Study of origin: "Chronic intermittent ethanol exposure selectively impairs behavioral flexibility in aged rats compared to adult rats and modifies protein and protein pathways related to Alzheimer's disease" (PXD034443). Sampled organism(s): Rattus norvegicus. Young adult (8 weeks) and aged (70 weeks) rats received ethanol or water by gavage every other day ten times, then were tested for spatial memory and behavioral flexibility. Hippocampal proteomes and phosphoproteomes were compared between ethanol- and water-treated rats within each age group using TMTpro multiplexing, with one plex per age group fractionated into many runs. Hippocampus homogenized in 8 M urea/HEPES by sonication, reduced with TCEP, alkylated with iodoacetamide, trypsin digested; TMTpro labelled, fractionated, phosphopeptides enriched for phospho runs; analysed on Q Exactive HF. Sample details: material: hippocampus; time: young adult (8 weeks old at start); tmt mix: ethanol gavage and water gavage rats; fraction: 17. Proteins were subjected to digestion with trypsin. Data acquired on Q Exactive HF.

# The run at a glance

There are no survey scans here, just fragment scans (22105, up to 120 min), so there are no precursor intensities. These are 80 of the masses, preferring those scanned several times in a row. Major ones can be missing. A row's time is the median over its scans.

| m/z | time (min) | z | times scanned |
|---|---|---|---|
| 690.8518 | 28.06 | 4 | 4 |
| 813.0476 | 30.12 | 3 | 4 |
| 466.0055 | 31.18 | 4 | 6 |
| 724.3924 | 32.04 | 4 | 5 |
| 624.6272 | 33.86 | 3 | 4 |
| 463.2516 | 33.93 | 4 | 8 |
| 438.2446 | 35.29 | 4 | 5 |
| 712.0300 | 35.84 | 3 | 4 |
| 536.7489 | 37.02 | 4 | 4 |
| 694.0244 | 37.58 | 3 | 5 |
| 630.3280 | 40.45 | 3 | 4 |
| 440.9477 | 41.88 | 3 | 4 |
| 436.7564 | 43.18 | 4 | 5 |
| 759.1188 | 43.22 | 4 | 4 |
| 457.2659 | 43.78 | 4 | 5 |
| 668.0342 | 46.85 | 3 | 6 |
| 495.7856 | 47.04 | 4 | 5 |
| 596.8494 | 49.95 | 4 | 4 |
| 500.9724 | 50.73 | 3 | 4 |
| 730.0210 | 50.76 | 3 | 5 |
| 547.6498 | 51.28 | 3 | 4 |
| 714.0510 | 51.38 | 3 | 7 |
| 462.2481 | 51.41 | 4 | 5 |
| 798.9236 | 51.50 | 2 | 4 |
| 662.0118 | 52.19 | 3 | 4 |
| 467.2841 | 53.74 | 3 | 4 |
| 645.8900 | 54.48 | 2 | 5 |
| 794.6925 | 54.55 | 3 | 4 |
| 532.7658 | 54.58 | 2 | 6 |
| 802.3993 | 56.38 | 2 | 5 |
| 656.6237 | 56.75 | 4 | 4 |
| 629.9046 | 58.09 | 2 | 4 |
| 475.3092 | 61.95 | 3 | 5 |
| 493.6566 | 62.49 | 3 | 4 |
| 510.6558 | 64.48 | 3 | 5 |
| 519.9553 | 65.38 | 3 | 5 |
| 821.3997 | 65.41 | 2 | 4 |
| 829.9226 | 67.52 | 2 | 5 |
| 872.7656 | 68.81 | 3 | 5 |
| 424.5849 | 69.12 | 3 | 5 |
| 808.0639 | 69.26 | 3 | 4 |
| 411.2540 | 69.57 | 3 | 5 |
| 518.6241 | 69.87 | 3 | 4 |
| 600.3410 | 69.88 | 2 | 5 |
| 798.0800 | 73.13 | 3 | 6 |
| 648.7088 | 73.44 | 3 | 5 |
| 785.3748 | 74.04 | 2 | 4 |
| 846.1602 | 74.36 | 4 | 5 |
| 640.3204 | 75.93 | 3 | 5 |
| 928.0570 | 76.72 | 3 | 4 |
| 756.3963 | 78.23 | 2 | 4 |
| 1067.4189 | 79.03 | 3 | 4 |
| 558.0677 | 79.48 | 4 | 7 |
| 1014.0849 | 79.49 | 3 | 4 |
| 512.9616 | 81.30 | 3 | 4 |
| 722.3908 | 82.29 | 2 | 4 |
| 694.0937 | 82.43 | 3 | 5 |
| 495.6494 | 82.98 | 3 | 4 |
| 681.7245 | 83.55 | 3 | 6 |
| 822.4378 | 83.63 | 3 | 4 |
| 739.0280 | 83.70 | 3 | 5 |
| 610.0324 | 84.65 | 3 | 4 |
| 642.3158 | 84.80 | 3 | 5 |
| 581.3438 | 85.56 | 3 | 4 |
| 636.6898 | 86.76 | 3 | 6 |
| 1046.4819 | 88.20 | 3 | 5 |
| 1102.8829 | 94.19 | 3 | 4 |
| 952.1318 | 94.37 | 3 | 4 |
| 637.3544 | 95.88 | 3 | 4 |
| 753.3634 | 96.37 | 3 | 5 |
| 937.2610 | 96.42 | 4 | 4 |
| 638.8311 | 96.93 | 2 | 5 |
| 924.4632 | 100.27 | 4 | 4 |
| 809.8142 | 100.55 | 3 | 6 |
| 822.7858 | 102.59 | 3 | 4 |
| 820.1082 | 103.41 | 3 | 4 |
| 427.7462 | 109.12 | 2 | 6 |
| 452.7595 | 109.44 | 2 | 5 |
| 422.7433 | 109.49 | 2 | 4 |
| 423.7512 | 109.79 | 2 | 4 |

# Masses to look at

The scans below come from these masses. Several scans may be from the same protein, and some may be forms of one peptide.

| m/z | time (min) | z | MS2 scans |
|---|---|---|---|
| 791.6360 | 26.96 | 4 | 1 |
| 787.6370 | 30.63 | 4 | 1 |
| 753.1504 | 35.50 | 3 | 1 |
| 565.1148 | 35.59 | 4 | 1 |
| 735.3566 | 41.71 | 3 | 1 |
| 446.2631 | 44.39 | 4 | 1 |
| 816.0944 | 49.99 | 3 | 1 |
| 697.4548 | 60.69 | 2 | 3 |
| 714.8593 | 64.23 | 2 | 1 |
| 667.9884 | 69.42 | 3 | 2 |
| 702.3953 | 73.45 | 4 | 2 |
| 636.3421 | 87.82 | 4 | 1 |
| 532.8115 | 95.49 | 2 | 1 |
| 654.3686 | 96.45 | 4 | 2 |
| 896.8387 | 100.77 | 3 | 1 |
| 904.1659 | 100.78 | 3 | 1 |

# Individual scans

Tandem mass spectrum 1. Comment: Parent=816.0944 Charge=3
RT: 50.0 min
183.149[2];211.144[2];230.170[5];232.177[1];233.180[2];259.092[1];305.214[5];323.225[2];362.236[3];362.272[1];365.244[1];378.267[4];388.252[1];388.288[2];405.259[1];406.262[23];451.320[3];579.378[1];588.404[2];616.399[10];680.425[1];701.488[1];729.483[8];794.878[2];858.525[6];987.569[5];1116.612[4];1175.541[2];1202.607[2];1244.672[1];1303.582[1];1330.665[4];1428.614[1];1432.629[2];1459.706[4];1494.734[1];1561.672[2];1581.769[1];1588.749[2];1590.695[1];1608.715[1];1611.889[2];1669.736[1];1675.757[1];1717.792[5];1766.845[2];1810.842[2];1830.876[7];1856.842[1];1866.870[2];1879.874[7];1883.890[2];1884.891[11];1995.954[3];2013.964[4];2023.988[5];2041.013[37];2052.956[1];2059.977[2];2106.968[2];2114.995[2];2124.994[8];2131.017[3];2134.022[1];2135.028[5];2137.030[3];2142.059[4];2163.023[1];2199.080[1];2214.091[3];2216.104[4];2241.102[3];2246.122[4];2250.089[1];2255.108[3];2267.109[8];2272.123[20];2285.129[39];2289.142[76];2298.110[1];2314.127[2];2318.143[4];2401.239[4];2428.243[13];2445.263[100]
Marked peaks: -
What it could be: no reliable match

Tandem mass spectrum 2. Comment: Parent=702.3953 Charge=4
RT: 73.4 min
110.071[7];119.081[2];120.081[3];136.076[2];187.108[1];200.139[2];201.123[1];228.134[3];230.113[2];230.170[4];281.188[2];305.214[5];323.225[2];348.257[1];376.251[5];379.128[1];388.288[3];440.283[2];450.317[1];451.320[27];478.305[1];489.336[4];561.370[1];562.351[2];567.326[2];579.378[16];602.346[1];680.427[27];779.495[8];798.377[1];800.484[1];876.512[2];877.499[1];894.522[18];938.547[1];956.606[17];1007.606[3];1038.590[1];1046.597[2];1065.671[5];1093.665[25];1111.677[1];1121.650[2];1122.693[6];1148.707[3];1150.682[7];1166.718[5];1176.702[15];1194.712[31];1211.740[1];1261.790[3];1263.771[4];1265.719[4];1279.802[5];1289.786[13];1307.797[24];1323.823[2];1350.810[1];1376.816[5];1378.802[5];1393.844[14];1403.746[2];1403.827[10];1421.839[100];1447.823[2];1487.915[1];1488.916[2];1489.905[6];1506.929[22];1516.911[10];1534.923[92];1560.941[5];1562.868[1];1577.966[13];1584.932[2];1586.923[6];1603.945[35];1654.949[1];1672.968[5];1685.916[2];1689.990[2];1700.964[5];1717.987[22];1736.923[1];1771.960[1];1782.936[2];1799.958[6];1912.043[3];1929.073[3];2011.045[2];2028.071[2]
Marked peaks: -
What it could be: none found

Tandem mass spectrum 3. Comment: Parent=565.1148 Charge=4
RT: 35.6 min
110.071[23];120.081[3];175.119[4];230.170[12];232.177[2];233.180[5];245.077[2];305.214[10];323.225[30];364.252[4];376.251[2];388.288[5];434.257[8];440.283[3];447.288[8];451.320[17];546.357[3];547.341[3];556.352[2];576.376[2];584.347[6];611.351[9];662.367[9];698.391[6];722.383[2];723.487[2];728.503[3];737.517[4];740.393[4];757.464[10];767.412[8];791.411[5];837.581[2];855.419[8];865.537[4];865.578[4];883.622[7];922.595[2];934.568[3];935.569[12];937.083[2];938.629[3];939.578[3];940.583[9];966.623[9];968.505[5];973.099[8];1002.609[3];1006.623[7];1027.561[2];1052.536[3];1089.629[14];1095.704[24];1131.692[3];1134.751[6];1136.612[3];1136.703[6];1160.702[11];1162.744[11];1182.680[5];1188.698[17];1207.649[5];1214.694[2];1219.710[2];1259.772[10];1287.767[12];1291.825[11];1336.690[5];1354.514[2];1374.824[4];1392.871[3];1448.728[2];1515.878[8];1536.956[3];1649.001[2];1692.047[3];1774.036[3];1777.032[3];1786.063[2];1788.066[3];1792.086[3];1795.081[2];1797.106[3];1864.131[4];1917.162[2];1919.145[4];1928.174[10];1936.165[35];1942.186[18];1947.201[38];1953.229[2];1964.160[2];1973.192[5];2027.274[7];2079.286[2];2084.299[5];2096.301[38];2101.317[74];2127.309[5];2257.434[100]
Marked peaks:
451.320	y1
883.622	y2
1095.704	y4
1291.825	y6
1392.871	y7
737.517	b1
865.578	b2
966.623	b3
1162.744	b5
1374.824	b7
837.581	a2
938.629	a3
1134.751	a5
2257.434	parent
305.214	tag ion
What it could be:
* (tmtpro)-K(tmtpro)QTPVPDK(tmtpro)K(tmtpro)	high, 90%

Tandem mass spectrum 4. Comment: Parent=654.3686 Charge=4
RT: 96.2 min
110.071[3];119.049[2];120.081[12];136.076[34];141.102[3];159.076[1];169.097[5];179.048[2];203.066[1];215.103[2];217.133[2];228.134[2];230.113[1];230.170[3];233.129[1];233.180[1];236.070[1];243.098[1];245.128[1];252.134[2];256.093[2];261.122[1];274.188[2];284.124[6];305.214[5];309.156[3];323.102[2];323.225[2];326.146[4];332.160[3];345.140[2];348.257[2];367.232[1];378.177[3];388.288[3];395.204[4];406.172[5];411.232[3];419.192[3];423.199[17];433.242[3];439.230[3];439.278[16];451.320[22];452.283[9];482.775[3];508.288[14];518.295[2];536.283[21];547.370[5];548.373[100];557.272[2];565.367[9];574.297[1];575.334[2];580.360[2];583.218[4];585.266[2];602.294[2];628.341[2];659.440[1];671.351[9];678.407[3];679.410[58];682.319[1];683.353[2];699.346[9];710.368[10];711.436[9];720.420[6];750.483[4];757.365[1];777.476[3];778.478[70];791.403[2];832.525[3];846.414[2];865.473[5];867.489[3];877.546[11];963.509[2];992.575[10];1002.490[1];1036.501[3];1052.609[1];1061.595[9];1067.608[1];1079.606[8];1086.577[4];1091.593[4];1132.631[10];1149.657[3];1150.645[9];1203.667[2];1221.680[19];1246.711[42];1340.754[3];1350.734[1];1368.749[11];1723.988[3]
Marked peaks:
451.320	y1
548.373	y2
711.436	y3
1052.609	y7
1149.657	y8
575.334	y8²⁺
1246.711	y9
452.283	b1
565.367	b2
679.410	b3
778.478	b4
877.546	b5
992.575	b6
1079.606	b7
1150.645	b8
1221.680	b9
1368.749	b10
518.295	y7-NH3²⁺
1061.595	b7-H2O
1132.631	b8-H2O
1203.667	b9-H2O
1350.734	b10-H2O
750.483	a4
1340.754	a10
159.076	int(SA)
203.066	int(DS)
215.103	int(VD)
217.133	int(FP-CO)
228.134	int(LN)
230.113	int(SAA)
233.129	int(YP-CO)
245.128	int(FP)
252.134	int(PPG)
261.122	int(YP)
309.156	int(PPGG)
326.146	int(PGGN)
345.140	int(DSAA)
423.199	int(PPGGN)
439.230	int(PGGNL)
536.283	int(PPGGNL)
602.294	int(PGGNLY)
120.081	imm(F)
136.076	imm(Y)
305.214	tag ion
What it could be:
* (tmtpro)-FLNVVDSAAFPPGGNLYPK(tmtpro)	very high, 99%

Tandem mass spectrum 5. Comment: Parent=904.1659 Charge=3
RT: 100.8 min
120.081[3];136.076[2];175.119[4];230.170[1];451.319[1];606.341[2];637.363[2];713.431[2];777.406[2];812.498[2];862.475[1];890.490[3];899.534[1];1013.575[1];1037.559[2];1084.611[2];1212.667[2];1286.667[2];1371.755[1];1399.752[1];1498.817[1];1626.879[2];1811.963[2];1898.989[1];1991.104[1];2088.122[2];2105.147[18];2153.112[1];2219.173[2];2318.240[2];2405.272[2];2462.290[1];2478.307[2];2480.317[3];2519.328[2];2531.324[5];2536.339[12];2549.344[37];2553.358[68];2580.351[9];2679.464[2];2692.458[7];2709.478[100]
Marked peaks: -
What it could be: none found

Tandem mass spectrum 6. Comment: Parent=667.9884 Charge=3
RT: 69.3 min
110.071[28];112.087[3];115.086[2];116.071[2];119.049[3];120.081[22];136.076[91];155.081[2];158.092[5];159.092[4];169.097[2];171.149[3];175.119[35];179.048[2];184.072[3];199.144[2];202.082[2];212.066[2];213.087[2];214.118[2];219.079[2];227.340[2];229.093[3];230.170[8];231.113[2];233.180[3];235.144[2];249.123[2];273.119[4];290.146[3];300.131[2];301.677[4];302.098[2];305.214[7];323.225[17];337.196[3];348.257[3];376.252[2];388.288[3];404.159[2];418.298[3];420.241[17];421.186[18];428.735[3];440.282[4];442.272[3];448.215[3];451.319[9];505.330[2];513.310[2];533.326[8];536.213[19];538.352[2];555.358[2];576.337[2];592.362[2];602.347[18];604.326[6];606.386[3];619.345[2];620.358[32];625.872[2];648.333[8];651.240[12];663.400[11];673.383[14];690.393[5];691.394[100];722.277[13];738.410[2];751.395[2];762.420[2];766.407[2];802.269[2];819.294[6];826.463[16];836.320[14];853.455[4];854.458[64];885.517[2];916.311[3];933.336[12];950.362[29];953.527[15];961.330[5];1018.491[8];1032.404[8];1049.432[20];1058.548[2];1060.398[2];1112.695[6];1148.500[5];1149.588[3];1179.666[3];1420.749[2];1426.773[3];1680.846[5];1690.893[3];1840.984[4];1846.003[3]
Marked peaks:
175.119	y1
290.146	y2
421.186	y3
536.213	y4
651.240	y5
722.277	y6
836.320	y7
950.362	y8
1049.432	y9
1148.500	y10
420.241	b1
533.326	b2
620.358	b3
691.394	b4
854.458	b5
953.527	b6
158.092	y1-NH3
273.119	y2-NH3
404.159	y3-NH3
819.294	y7-NH3
933.336	y8-NH3
1032.404	y9-NH3
602.347	b3-H2O
673.383	b4-H2O
505.330	a2
592.362	a3
663.400	a4
826.463	a5
171.149	int(VV-CO)
199.144	int(VV)
214.118	int(VN)
229.093	int(NN)
300.131	int(NNA)
302.098	int(ADD)
112.087	imm(R-NH3)
136.076	imm(Y)
305.214	tag ion
What it could be:
* (tmtpro)-DLSAYVVNNADDMDR	very high, 99%

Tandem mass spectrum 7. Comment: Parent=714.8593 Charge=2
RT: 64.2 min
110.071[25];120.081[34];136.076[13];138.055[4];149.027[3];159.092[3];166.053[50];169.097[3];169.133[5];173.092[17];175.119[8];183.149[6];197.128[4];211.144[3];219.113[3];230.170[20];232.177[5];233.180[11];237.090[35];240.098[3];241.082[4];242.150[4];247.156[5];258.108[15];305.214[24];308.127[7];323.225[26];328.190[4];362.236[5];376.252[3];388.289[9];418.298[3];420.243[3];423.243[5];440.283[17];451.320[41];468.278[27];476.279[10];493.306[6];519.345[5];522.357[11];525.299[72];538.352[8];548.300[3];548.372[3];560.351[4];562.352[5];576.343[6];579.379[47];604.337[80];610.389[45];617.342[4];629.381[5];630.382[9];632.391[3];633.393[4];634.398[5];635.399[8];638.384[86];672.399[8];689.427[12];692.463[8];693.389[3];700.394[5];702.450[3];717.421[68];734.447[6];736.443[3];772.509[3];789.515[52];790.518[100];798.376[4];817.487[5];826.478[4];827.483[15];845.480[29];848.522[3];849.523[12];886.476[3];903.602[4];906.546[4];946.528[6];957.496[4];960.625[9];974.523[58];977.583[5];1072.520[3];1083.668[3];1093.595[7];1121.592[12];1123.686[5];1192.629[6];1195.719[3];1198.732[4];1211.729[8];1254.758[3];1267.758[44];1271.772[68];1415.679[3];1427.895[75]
Marked peaks:
166.053	y1
237.090	y2
308.127	y3
362.236	b1
476.279	b2
604.337	b3
717.421	b4
845.480	b5
974.523	b6
1121.592	b7
1192.629	b8
173.092	y2-CH4SO
700.394	b4-NH3
957.496	b6-NH3
576.343	a3
689.427	a4
817.487	a5
946.528	a6
1093.595	a7
120.081	imm(F)
305.214	tag ion
What it could be:
* (tmtpro)-GNQLQEFAAM(ox)	very high, 99%

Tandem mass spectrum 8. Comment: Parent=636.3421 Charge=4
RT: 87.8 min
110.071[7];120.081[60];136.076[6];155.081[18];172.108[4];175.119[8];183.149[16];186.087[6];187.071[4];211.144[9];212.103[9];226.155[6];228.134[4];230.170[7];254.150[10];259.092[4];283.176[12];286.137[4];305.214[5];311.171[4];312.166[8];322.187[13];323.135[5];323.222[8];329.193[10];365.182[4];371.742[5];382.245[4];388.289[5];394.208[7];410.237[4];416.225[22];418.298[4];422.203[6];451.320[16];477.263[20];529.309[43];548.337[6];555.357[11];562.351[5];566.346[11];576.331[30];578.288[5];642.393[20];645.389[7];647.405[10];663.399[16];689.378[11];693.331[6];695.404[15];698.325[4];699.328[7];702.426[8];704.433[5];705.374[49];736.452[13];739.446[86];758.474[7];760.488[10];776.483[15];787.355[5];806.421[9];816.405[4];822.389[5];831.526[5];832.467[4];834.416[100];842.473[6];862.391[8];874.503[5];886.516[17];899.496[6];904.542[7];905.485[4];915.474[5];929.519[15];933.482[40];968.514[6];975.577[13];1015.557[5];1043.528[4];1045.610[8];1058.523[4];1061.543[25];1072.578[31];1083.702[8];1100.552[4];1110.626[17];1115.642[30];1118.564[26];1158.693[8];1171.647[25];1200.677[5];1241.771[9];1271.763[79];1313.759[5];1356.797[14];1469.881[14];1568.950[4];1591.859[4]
Marked peaks:
175.119	y1
329.193	y3
416.225	y4
529.309	y5
642.393	y6
739.446	y7
886.516	y8
1015.557	y9
1072.578	y10
1171.647	y11
477.263	b2
576.331	b3
705.374	b4
834.416	b5
933.482	b6
1061.543	b7
1118.564	b8
312.166	y3-NH3
1591.859	y16-H2O
816.405	b5-H2O
915.474	b6-H2O
1043.528	b7-H2O
1100.552	b8-H2O
548.337	a3
806.421	a5
905.485	a6
155.081	int(GP)
183.149	int(PI-CO)
186.087	int(QG)
187.071	int(GE)
211.144	int(PI)
212.103	int(GPG)
228.134	int(VQ)
254.150	int(PGV)
259.092	int(EE)
286.137	int(VGE)
311.171	int(GPGV)
410.237	int(PGVVG)
120.081	imm(F)
305.214	tag ion
What it could be:
* (tmtpro)-GDVEEVQGPGVVGEFPIISPGR	very high, 99%
Looks chimeric with: (tmtpro)-AATFFGC(cam)IGIDK(tmtpro) (3+), giving y1 451.320, y2 566.346, b4 695.404, y4 736.452, b5 842.473, b6 899.496

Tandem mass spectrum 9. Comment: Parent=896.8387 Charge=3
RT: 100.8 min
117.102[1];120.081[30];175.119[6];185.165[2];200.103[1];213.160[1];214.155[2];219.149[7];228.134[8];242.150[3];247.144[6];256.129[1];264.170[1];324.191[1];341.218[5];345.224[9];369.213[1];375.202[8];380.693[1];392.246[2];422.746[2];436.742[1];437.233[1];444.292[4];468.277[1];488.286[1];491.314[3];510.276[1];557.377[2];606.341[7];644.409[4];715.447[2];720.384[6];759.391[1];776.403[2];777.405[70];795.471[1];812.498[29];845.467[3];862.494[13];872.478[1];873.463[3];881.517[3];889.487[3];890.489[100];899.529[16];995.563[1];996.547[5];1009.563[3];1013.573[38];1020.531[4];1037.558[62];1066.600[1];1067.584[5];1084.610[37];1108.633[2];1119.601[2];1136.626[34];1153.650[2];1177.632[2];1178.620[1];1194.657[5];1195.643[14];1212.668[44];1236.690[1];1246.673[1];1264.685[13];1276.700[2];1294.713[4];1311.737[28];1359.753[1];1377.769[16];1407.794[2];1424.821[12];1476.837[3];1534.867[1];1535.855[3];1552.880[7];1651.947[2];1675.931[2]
Marked peaks:
175.119	y1
345.224	y3
444.292	y4
557.377	y5
644.409	y6
715.447	y7
812.498	y8
899.529	y9
1013.573	y10
1084.610	y11
1212.668	y12
1311.737	y13
1424.821	y14
1552.880	y15
1651.947	y16
392.246	b1
491.314	b2
606.341	b3
720.384	b4
777.405	b5
890.489	b6
1037.558	b7
1136.626	b8
1264.685	b9
1377.769	b10
1476.837	b11
1675.931	b13
795.471	y8-NH3
881.517	y9-H2O
995.563	y10-H2O
996.547	y10-NH3
1066.600	y11-H2O
1067.584	y11-NH3
1194.657	y12-H2O
1195.643	y12-NH3
1294.713	y13-NH3
1407.794	y14-NH3
1534.867	y15-H2O
1535.855	y15-NH3
759.391	b5-H2O
872.478	b6-H2O
873.463	b6-NH3
1020.531	b7-NH3
1119.601	b8-NH3
1246.673	b9-H2O
1359.753	b10-H2O
862.494	a6
1009.563	a7
1108.633	a8
1236.690	a9
185.165	int(LV-CO)
200.103	int(QA)
213.160	int(LV)
214.155	int(QL-CO)
219.149	int(FV-CO)
228.134	int(VQ)
242.150	int(QL)
247.144	int(FV)
256.129	int(SPA)
341.218	int(VQL)
369.213	int(PASL)
375.202	int(FVQ)
488.286	int(IFVQ)
120.081	imm(F)
What it could be:
* (tmtpro)-SVDNGIFVQLVQANSPASLVGLR	very high, 99%

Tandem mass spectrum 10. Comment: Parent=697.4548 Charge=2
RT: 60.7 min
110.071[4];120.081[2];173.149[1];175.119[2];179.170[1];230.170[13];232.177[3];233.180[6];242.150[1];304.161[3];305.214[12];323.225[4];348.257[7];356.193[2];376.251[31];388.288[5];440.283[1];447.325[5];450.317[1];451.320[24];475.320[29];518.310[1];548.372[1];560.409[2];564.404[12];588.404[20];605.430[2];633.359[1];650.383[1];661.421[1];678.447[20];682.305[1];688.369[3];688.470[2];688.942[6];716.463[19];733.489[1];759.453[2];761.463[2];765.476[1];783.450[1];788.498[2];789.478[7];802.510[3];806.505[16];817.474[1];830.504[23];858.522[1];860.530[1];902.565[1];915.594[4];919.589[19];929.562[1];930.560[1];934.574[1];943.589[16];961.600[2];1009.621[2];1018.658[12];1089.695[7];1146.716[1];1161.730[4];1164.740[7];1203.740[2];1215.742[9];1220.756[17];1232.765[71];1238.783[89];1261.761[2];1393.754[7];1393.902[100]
Marked peaks:
451.320	y1
564.404	y2
678.447	y3
806.505	y4
919.589	y5
1018.658	y6
376.251	b1
475.320	b2
588.404	b3
716.463	b4
830.504	b5
943.589	b6
661.421	y3-NH3
788.498	y4-H2O
789.478	y4-NH3
902.565	y5-NH3
348.257	a1
447.325	a2
560.409	a3
688.470	a4
802.510	a5
915.594	a6
688.942	parent-NH3²⁺
1393.902	parent
356.193	int(LQN)
305.214	tag ion
What it could be:
* (tmtpro)-AVLQNLK(tmtpro)	very high, 99%

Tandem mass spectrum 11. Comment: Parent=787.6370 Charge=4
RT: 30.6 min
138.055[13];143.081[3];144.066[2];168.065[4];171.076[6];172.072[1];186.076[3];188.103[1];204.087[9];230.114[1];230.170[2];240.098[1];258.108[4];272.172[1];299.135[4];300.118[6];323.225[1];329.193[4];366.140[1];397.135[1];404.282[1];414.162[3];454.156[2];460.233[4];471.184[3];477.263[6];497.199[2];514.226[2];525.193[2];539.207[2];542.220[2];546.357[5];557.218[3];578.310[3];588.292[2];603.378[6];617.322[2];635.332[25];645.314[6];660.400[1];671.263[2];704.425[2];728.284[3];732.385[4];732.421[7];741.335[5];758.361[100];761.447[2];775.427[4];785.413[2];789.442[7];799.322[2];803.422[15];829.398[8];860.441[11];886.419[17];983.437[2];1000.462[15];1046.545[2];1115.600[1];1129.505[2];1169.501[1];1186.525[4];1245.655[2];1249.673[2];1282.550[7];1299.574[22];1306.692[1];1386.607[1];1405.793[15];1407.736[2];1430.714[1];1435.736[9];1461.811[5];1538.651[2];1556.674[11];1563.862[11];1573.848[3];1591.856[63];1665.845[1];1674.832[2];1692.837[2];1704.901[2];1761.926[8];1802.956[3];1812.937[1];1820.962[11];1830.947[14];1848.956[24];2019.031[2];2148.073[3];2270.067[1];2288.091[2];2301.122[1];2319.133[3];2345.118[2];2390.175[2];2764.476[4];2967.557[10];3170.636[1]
Marked peaks:
272.172	y2
329.193	y3
460.233	y4
588.292	y5
645.314	y6
758.361	y7
829.398	y8
886.419	y9
1000.462	y10
1129.505	y11
1186.525	y12
1299.574	y13
1386.607	y14
1556.674	y16
2288.091	y20
2345.118	y21
477.263	b2
578.310	b3
635.332	b4
732.385	b5
803.422	b6
860.441	b7
1405.793	b9
1591.856	b11
1704.901	b12
1761.926	b13
1848.956	b14
2019.031	b16
2148.073	b17
2319.133	b19
2390.175	b20
741.335	y7-NH3
983.437	y10-NH3
1169.501	y12-NH3
1282.550	y13-NH3
1538.651	y16-H2O
2270.067	y20-H2O
617.322	b4-H2O
785.413	b6-H2O
1573.848	b11-H2O
1830.947	b14-H2O
2301.122	b19-H2O
775.427	a6
1563.862	a11
1820.962	a14
143.081	int(GP(ox)-CO)
171.076	int(GP(ox))
172.072	int(NG)
240.098	int(P(ox)GS-H2O)
258.108	int(P(ox)GS)
299.135	int(P(ox)GQ)
300.118	int(GEP(ox))
414.162	int(P(ox)GEN)
471.184	int(P(ox)GENG)
542.220	int(P(ox)GENGA)
546.357	int(P(ox)K(tmtpro))
557.218	int(P(ox)GSP(ox)GE)
603.378	int(GP(ox)K(tmtpro))
660.400	int(GP(ox)K(tmtpro)G)
732.421	int(P(ox)K(tmtpro)GE)
What it could be:
* (tmtpro)-GDTGPAGP(ox)K(tmtpro)GEP(ox)GSP(ox)GENGAP(ox)GQMGPR	high, 90%

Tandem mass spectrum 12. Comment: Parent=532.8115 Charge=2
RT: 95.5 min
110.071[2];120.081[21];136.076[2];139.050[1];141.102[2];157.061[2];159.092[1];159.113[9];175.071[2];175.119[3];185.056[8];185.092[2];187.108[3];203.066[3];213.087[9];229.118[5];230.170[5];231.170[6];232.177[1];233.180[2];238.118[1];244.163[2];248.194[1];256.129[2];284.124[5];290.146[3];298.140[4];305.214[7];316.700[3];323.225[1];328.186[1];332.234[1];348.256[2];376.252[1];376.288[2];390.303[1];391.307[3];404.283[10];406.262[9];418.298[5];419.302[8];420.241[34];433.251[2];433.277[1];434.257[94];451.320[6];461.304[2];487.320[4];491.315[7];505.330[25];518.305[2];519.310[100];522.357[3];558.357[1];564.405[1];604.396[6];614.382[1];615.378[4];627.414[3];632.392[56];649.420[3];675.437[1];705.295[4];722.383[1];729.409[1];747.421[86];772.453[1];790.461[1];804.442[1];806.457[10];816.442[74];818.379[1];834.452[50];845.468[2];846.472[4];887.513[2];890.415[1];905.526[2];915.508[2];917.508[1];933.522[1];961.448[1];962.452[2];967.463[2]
Marked peaks:
231.170	y2
420.241	b1
519.310	b2
632.392	b3
747.421	b4
834.452	b5
933.522	b6
614.382	b3-H2O
729.409	b4-H2O
816.442	b5-H2O
915.508	b6-H2O
491.315	a2
604.396	a3
806.457	a5
905.526	a6
159.113	int(SV-CO)
175.071	int(DS-CO)
185.056	int(DS-H2O)
187.108	int(SV)
203.066	int(DS)
229.118	int(LD)
328.186	int(VLD)
305.214	tag ion
What it could be:
* (tmtpro)-DVLDSVL	very high, 99%

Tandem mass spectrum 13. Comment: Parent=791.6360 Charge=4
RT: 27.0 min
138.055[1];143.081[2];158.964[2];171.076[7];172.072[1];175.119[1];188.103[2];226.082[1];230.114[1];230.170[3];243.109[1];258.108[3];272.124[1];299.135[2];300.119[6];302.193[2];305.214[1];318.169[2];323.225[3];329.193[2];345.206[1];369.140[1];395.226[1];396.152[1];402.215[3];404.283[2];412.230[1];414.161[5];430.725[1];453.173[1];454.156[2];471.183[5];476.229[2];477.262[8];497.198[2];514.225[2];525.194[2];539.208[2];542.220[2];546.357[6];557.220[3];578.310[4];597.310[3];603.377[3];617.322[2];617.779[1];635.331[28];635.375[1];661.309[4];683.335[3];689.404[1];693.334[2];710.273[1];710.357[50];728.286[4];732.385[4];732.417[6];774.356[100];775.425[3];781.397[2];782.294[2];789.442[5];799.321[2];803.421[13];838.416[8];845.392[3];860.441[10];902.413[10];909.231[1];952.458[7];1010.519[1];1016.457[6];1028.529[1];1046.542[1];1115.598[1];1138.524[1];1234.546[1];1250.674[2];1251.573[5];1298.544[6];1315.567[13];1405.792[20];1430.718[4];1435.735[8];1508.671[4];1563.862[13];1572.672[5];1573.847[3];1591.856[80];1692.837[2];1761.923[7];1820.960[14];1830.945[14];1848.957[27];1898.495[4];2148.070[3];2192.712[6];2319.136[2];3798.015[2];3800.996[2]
Relative to scan 11, the neutral mass is about 16.00 Da heavier. The peaks in common include that scan's b7, b9, b11, b13, b14, b17, b19 and y3. Moved by the same mass: that scan's y4 to 476.229, y6 to 661.309, y7 to 774.356, y8 to 845.392, y9 to 902.413.
Marked peaks:
175.119	y1
329.193	y3
476.229	y4
661.309	y6
774.356	y7
845.392	y8
902.413	y9
1016.457	y10
1315.567	y13
1572.672	y16
477.262	b2
578.310	b3
635.331	b4
732.385	b5
803.421	b6
860.441	b7
1405.792	b9
1591.856	b11
1761.923	b13
1848.957	b14
2148.070	b17
2319.136	b19
412.230	y4-CH4SO
597.310	y6-CH4SO
710.357	y7-CH4SO
781.397	y8-CH4SO
838.416	y9-CH4SO
952.458	y10-CH4SO
1138.524	y12-CH4SO
1251.573	y13-CH4SO
1298.544	y13-NH3
1508.671	y16-CH4SO
617.322	b4-H2O
1573.847	b11-H2O
1830.945	b14-H2O
775.425	a6
1563.862	a11
1820.960	a14
143.081	int(GP(ox)-CO)
171.076	int(GP(ox))
172.072	int(NG)
243.109	int(NGA)
258.108	int(P(ox)GS)
299.135	int(P(ox)GQ)
300.119	int(GEP(ox))
414.161	int(P(ox)GEN)
471.183	int(P(ox)GENG)
542.220	int(P(ox)GENGA)
546.357	int(P(ox)K(tmtpro))
557.220	int(P(ox)GSP(ox)GE)
603.377	int(GP(ox)K(tmtpro))
732.417	int(P(ox)K(tmtpro)GE)
305.214	tag ion
What it could be:
* (tmtpro)-GDTGPAGP(ox)K(tmtpro)GEP(ox)GSP(ox)GENGAP(ox)GQM(ox)GPR	moderate, 75%
* another sequence or form	very low, 25%

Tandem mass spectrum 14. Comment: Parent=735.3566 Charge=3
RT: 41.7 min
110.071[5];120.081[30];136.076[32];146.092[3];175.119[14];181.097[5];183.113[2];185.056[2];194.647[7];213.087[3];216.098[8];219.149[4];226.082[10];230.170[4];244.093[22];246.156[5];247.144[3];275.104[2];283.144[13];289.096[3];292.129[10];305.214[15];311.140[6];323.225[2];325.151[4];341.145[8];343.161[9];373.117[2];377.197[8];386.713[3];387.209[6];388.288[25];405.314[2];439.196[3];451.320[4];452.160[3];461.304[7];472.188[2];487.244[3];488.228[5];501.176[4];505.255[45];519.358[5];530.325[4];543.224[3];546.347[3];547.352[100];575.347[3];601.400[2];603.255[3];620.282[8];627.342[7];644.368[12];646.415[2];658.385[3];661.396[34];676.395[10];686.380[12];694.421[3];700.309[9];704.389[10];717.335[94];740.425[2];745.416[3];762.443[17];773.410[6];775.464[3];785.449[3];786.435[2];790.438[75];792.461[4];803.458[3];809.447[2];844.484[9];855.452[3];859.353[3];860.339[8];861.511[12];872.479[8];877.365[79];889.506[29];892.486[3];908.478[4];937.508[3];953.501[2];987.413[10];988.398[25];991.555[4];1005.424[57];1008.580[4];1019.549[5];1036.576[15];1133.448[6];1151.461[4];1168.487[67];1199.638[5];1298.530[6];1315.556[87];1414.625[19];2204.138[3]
Marked peaks:
175.119	y1
246.156	y2
377.197	y3
505.255	y4
620.282	y5
717.335	y6
877.365	y7
1005.424	y8
1168.487	y9
1315.556	y10
1414.625	y11
547.352	b2
661.396	b3
790.438	b4
889.506	b5
1036.576	b6
1199.638	b7
487.244	y4-H2O
488.228	y4-NH3
603.255	y5-NH3
700.309	y6-NH3
859.353	y7-H2O
860.339	y7-NH3
987.413	y8-H2O
988.398	y8-NH3
1151.461	y9-NH3
1298.530	y10-NH3
530.325	b2-NH3
644.368	b3-NH3
773.410	b4-NH3
386.713	b4-H2O²⁺
387.209	b4-NH3²⁺
872.479	b5-NH3
1019.549	b6-NH3
519.358	a2
762.443	a4
861.511	a5
1008.580	a6
213.087	int(PD)
216.098	int(NE-CO)
219.149	int(VF-CO)
226.082	int(NE-H2O)
244.093	int(NE)
247.144	int(VF)
283.144	int(FY-CO)
289.096	int(QC(cam))
292.129	int(YQ)
311.140	int(FY)
325.151	int(NEV-H2O)
341.145	int(PDQ)
343.161	int(NEV)
373.117	int(C(cam)PD)
439.196	int(FYQ)
452.160	int(YQC(cam))
472.188	int(PDQM)
501.176	int(QC(cam)PD)
543.224	int(PDQMA)
658.385	int(K(tmtpro)NE-H2O)
676.395	int(K(tmtpro)NE)
775.464	int(K(tmtpro)NEV)
120.081	imm(F)
136.076	imm(Y)
305.214	tag ion
What it could be:
* NK(tmtpro)NEVFYQC(cam)PDQMAR	very high, 99%

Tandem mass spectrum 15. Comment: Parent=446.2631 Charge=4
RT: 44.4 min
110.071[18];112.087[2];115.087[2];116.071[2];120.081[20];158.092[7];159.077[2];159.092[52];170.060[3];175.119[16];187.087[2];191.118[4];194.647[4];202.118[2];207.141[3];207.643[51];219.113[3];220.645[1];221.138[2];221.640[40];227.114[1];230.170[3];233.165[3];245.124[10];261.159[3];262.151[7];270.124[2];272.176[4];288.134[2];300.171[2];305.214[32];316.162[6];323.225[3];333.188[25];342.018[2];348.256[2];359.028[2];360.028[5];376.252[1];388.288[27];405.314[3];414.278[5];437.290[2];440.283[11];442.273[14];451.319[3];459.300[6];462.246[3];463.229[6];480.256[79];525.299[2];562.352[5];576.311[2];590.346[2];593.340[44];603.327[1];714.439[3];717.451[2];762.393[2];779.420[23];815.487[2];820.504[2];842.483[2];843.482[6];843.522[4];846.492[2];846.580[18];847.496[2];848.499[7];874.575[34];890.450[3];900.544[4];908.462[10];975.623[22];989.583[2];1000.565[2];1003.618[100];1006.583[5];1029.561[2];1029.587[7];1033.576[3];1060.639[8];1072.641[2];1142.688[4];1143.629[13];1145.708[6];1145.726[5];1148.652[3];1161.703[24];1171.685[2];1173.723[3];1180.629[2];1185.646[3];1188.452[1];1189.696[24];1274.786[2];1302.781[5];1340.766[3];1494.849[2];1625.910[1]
Marked peaks:
175.119	y1
262.151	y2
333.188	y3
480.256	y4
593.340	y5
779.420	y6
908.462	y7
1340.766	y8
442.273	b1
221.640	b1²⁺
874.575	b2
1003.618	b3
1189.696	b4
1302.781	b5
158.092	y1-NH3
245.124	y2-NH3
316.162	y3-NH3
462.246	y4-H2O
463.229	y4-NH3
576.311	y5-NH3
762.393	y6-NH3
890.450	y7-H2O
1171.685	b4-H2O
414.278	a1
846.580	a2
975.623	a3
1161.703	a4
1274.786	a5
159.077	int(AS)
191.118	int(FA-CO)
219.113	int(FA)
233.165	int(LF-CO)
261.159	int(LF)
272.176	int(WL-CO)
300.171	int(WL)
562.352	int(K(tmtpro)E)
110.071	imm(H)
112.087	imm(R-NH3)
120.081	imm(F)
159.092	imm(W)
305.214	tag ion
What it could be:
* (tmtpro)-HK(tmtpro)EWLFASR	very high, 99%

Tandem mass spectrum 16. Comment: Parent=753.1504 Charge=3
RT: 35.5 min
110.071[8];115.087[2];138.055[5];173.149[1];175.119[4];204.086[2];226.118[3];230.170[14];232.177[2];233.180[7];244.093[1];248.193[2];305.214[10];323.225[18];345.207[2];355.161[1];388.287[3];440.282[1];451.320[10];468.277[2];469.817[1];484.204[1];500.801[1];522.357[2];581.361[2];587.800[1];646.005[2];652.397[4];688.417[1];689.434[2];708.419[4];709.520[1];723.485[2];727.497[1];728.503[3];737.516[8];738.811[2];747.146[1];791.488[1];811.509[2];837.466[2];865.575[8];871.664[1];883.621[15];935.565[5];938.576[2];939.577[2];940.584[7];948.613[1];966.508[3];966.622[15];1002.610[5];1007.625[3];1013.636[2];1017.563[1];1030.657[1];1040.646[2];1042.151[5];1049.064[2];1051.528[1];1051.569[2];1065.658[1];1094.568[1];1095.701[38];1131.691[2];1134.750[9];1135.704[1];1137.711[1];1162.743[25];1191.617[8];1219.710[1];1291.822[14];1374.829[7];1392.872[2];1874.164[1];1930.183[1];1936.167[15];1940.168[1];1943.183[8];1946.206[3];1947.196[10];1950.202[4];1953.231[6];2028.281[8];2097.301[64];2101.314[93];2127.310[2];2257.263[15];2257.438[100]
The same neutral mass as scan 3, at another charge and at about the same time. Recurring here: that scan's b3, b5, b7, y1, y2, y4, y6 and y7.
Marked peaks:
451.320	y1
883.621	y2
1095.701	y4
1291.822	y6
1392.872	y7
737.516	b1
865.575	b2
966.622	b3
1162.743	b5
1374.829	b7
948.613	b3-H2O
709.520	a1
1134.750	a5
747.146	parent-H2O³⁺
2257.438	parent
305.214	tag ion
What it could be:
* (tmtpro)-K(tmtpro)QTPVPDK(tmtpro)K(tmtpro)	very high, 99%

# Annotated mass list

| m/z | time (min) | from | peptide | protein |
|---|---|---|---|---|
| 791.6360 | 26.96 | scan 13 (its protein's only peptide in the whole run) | (tmtpro)-GDTGPAGP(ox)K(tmtpro)GEP(ox)GSP(ox)GENGAP(ox)GQM(ox)GPR (uncertain) | Col1a1, if the peptide is right (rests on one peptide) |
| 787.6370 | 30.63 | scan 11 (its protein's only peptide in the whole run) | (tmtpro)-GDTGPAGP(ox)K(tmtpro)GEP(ox)GSP(ox)GENGAP(ox)GQMGPR | Col1a1 (rests on one peptide) |
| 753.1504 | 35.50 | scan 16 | (tmtpro)-K(tmtpro)QTPVPDK(tmtpro)K(tmtpro) | Kif3a |
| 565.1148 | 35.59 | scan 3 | (tmtpro)-K(tmtpro)QTPVPDK(tmtpro)K(tmtpro) | Kif3a |
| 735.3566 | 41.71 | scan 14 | NK(tmtpro)NEVFYQC(cam)PDQMAR | Fbxo3 |
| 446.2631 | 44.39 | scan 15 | (tmtpro)-HK(tmtpro)EWLFASR | Vps18 |
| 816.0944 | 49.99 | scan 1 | unknown | - |
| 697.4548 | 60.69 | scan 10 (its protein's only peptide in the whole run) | (tmtpro)-AVLQNLK(tmtpro) | Ptpn23 (rests on one peptide) |
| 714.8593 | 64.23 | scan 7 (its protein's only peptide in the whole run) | (tmtpro)-GNQLQEFAAM(ox) | Cops4 (rests on one peptide) |
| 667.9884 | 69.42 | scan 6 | (tmtpro)-DLSAYVVNNADDMDR | Kif3a |
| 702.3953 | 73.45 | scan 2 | unknown | - |
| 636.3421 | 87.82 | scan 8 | (tmtpro)-GDVEEVQGPGVVGEFPIISPGR | Fbxo3 |
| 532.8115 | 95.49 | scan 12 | (tmtpro)-DVLDSVL | DCD of Homo sapiens, a contaminant |
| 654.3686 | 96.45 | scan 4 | (tmtpro)-FLNVVDSAAFPPGGNLYPK(tmtpro) | Sdcbp |
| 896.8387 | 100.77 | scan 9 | (tmtpro)-SVDNGIFVQLVQANSPASLVGLR | Sdcbp |
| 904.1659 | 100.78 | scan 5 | unknown | - |

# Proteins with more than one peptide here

- Scans 3, 6 and 16: 2 peptides of Kinesin-like protein (Kif3a, A0A8I6AP89). These scans cover residues 183-197 and 631-639 of its 720 residues.
- Scans 4 and 9: 2 peptides of Syntenin-1 (Sdcbp, Q9JI92). These scans cover residues 32-50 and 133-155 of its 300 residues.
- Scans 8 and 14: 2 peptides of F-box only protein 3 (Fbxo3, D4ABP9). These scans cover residues 217-231 and 338-359 of its 480 residues.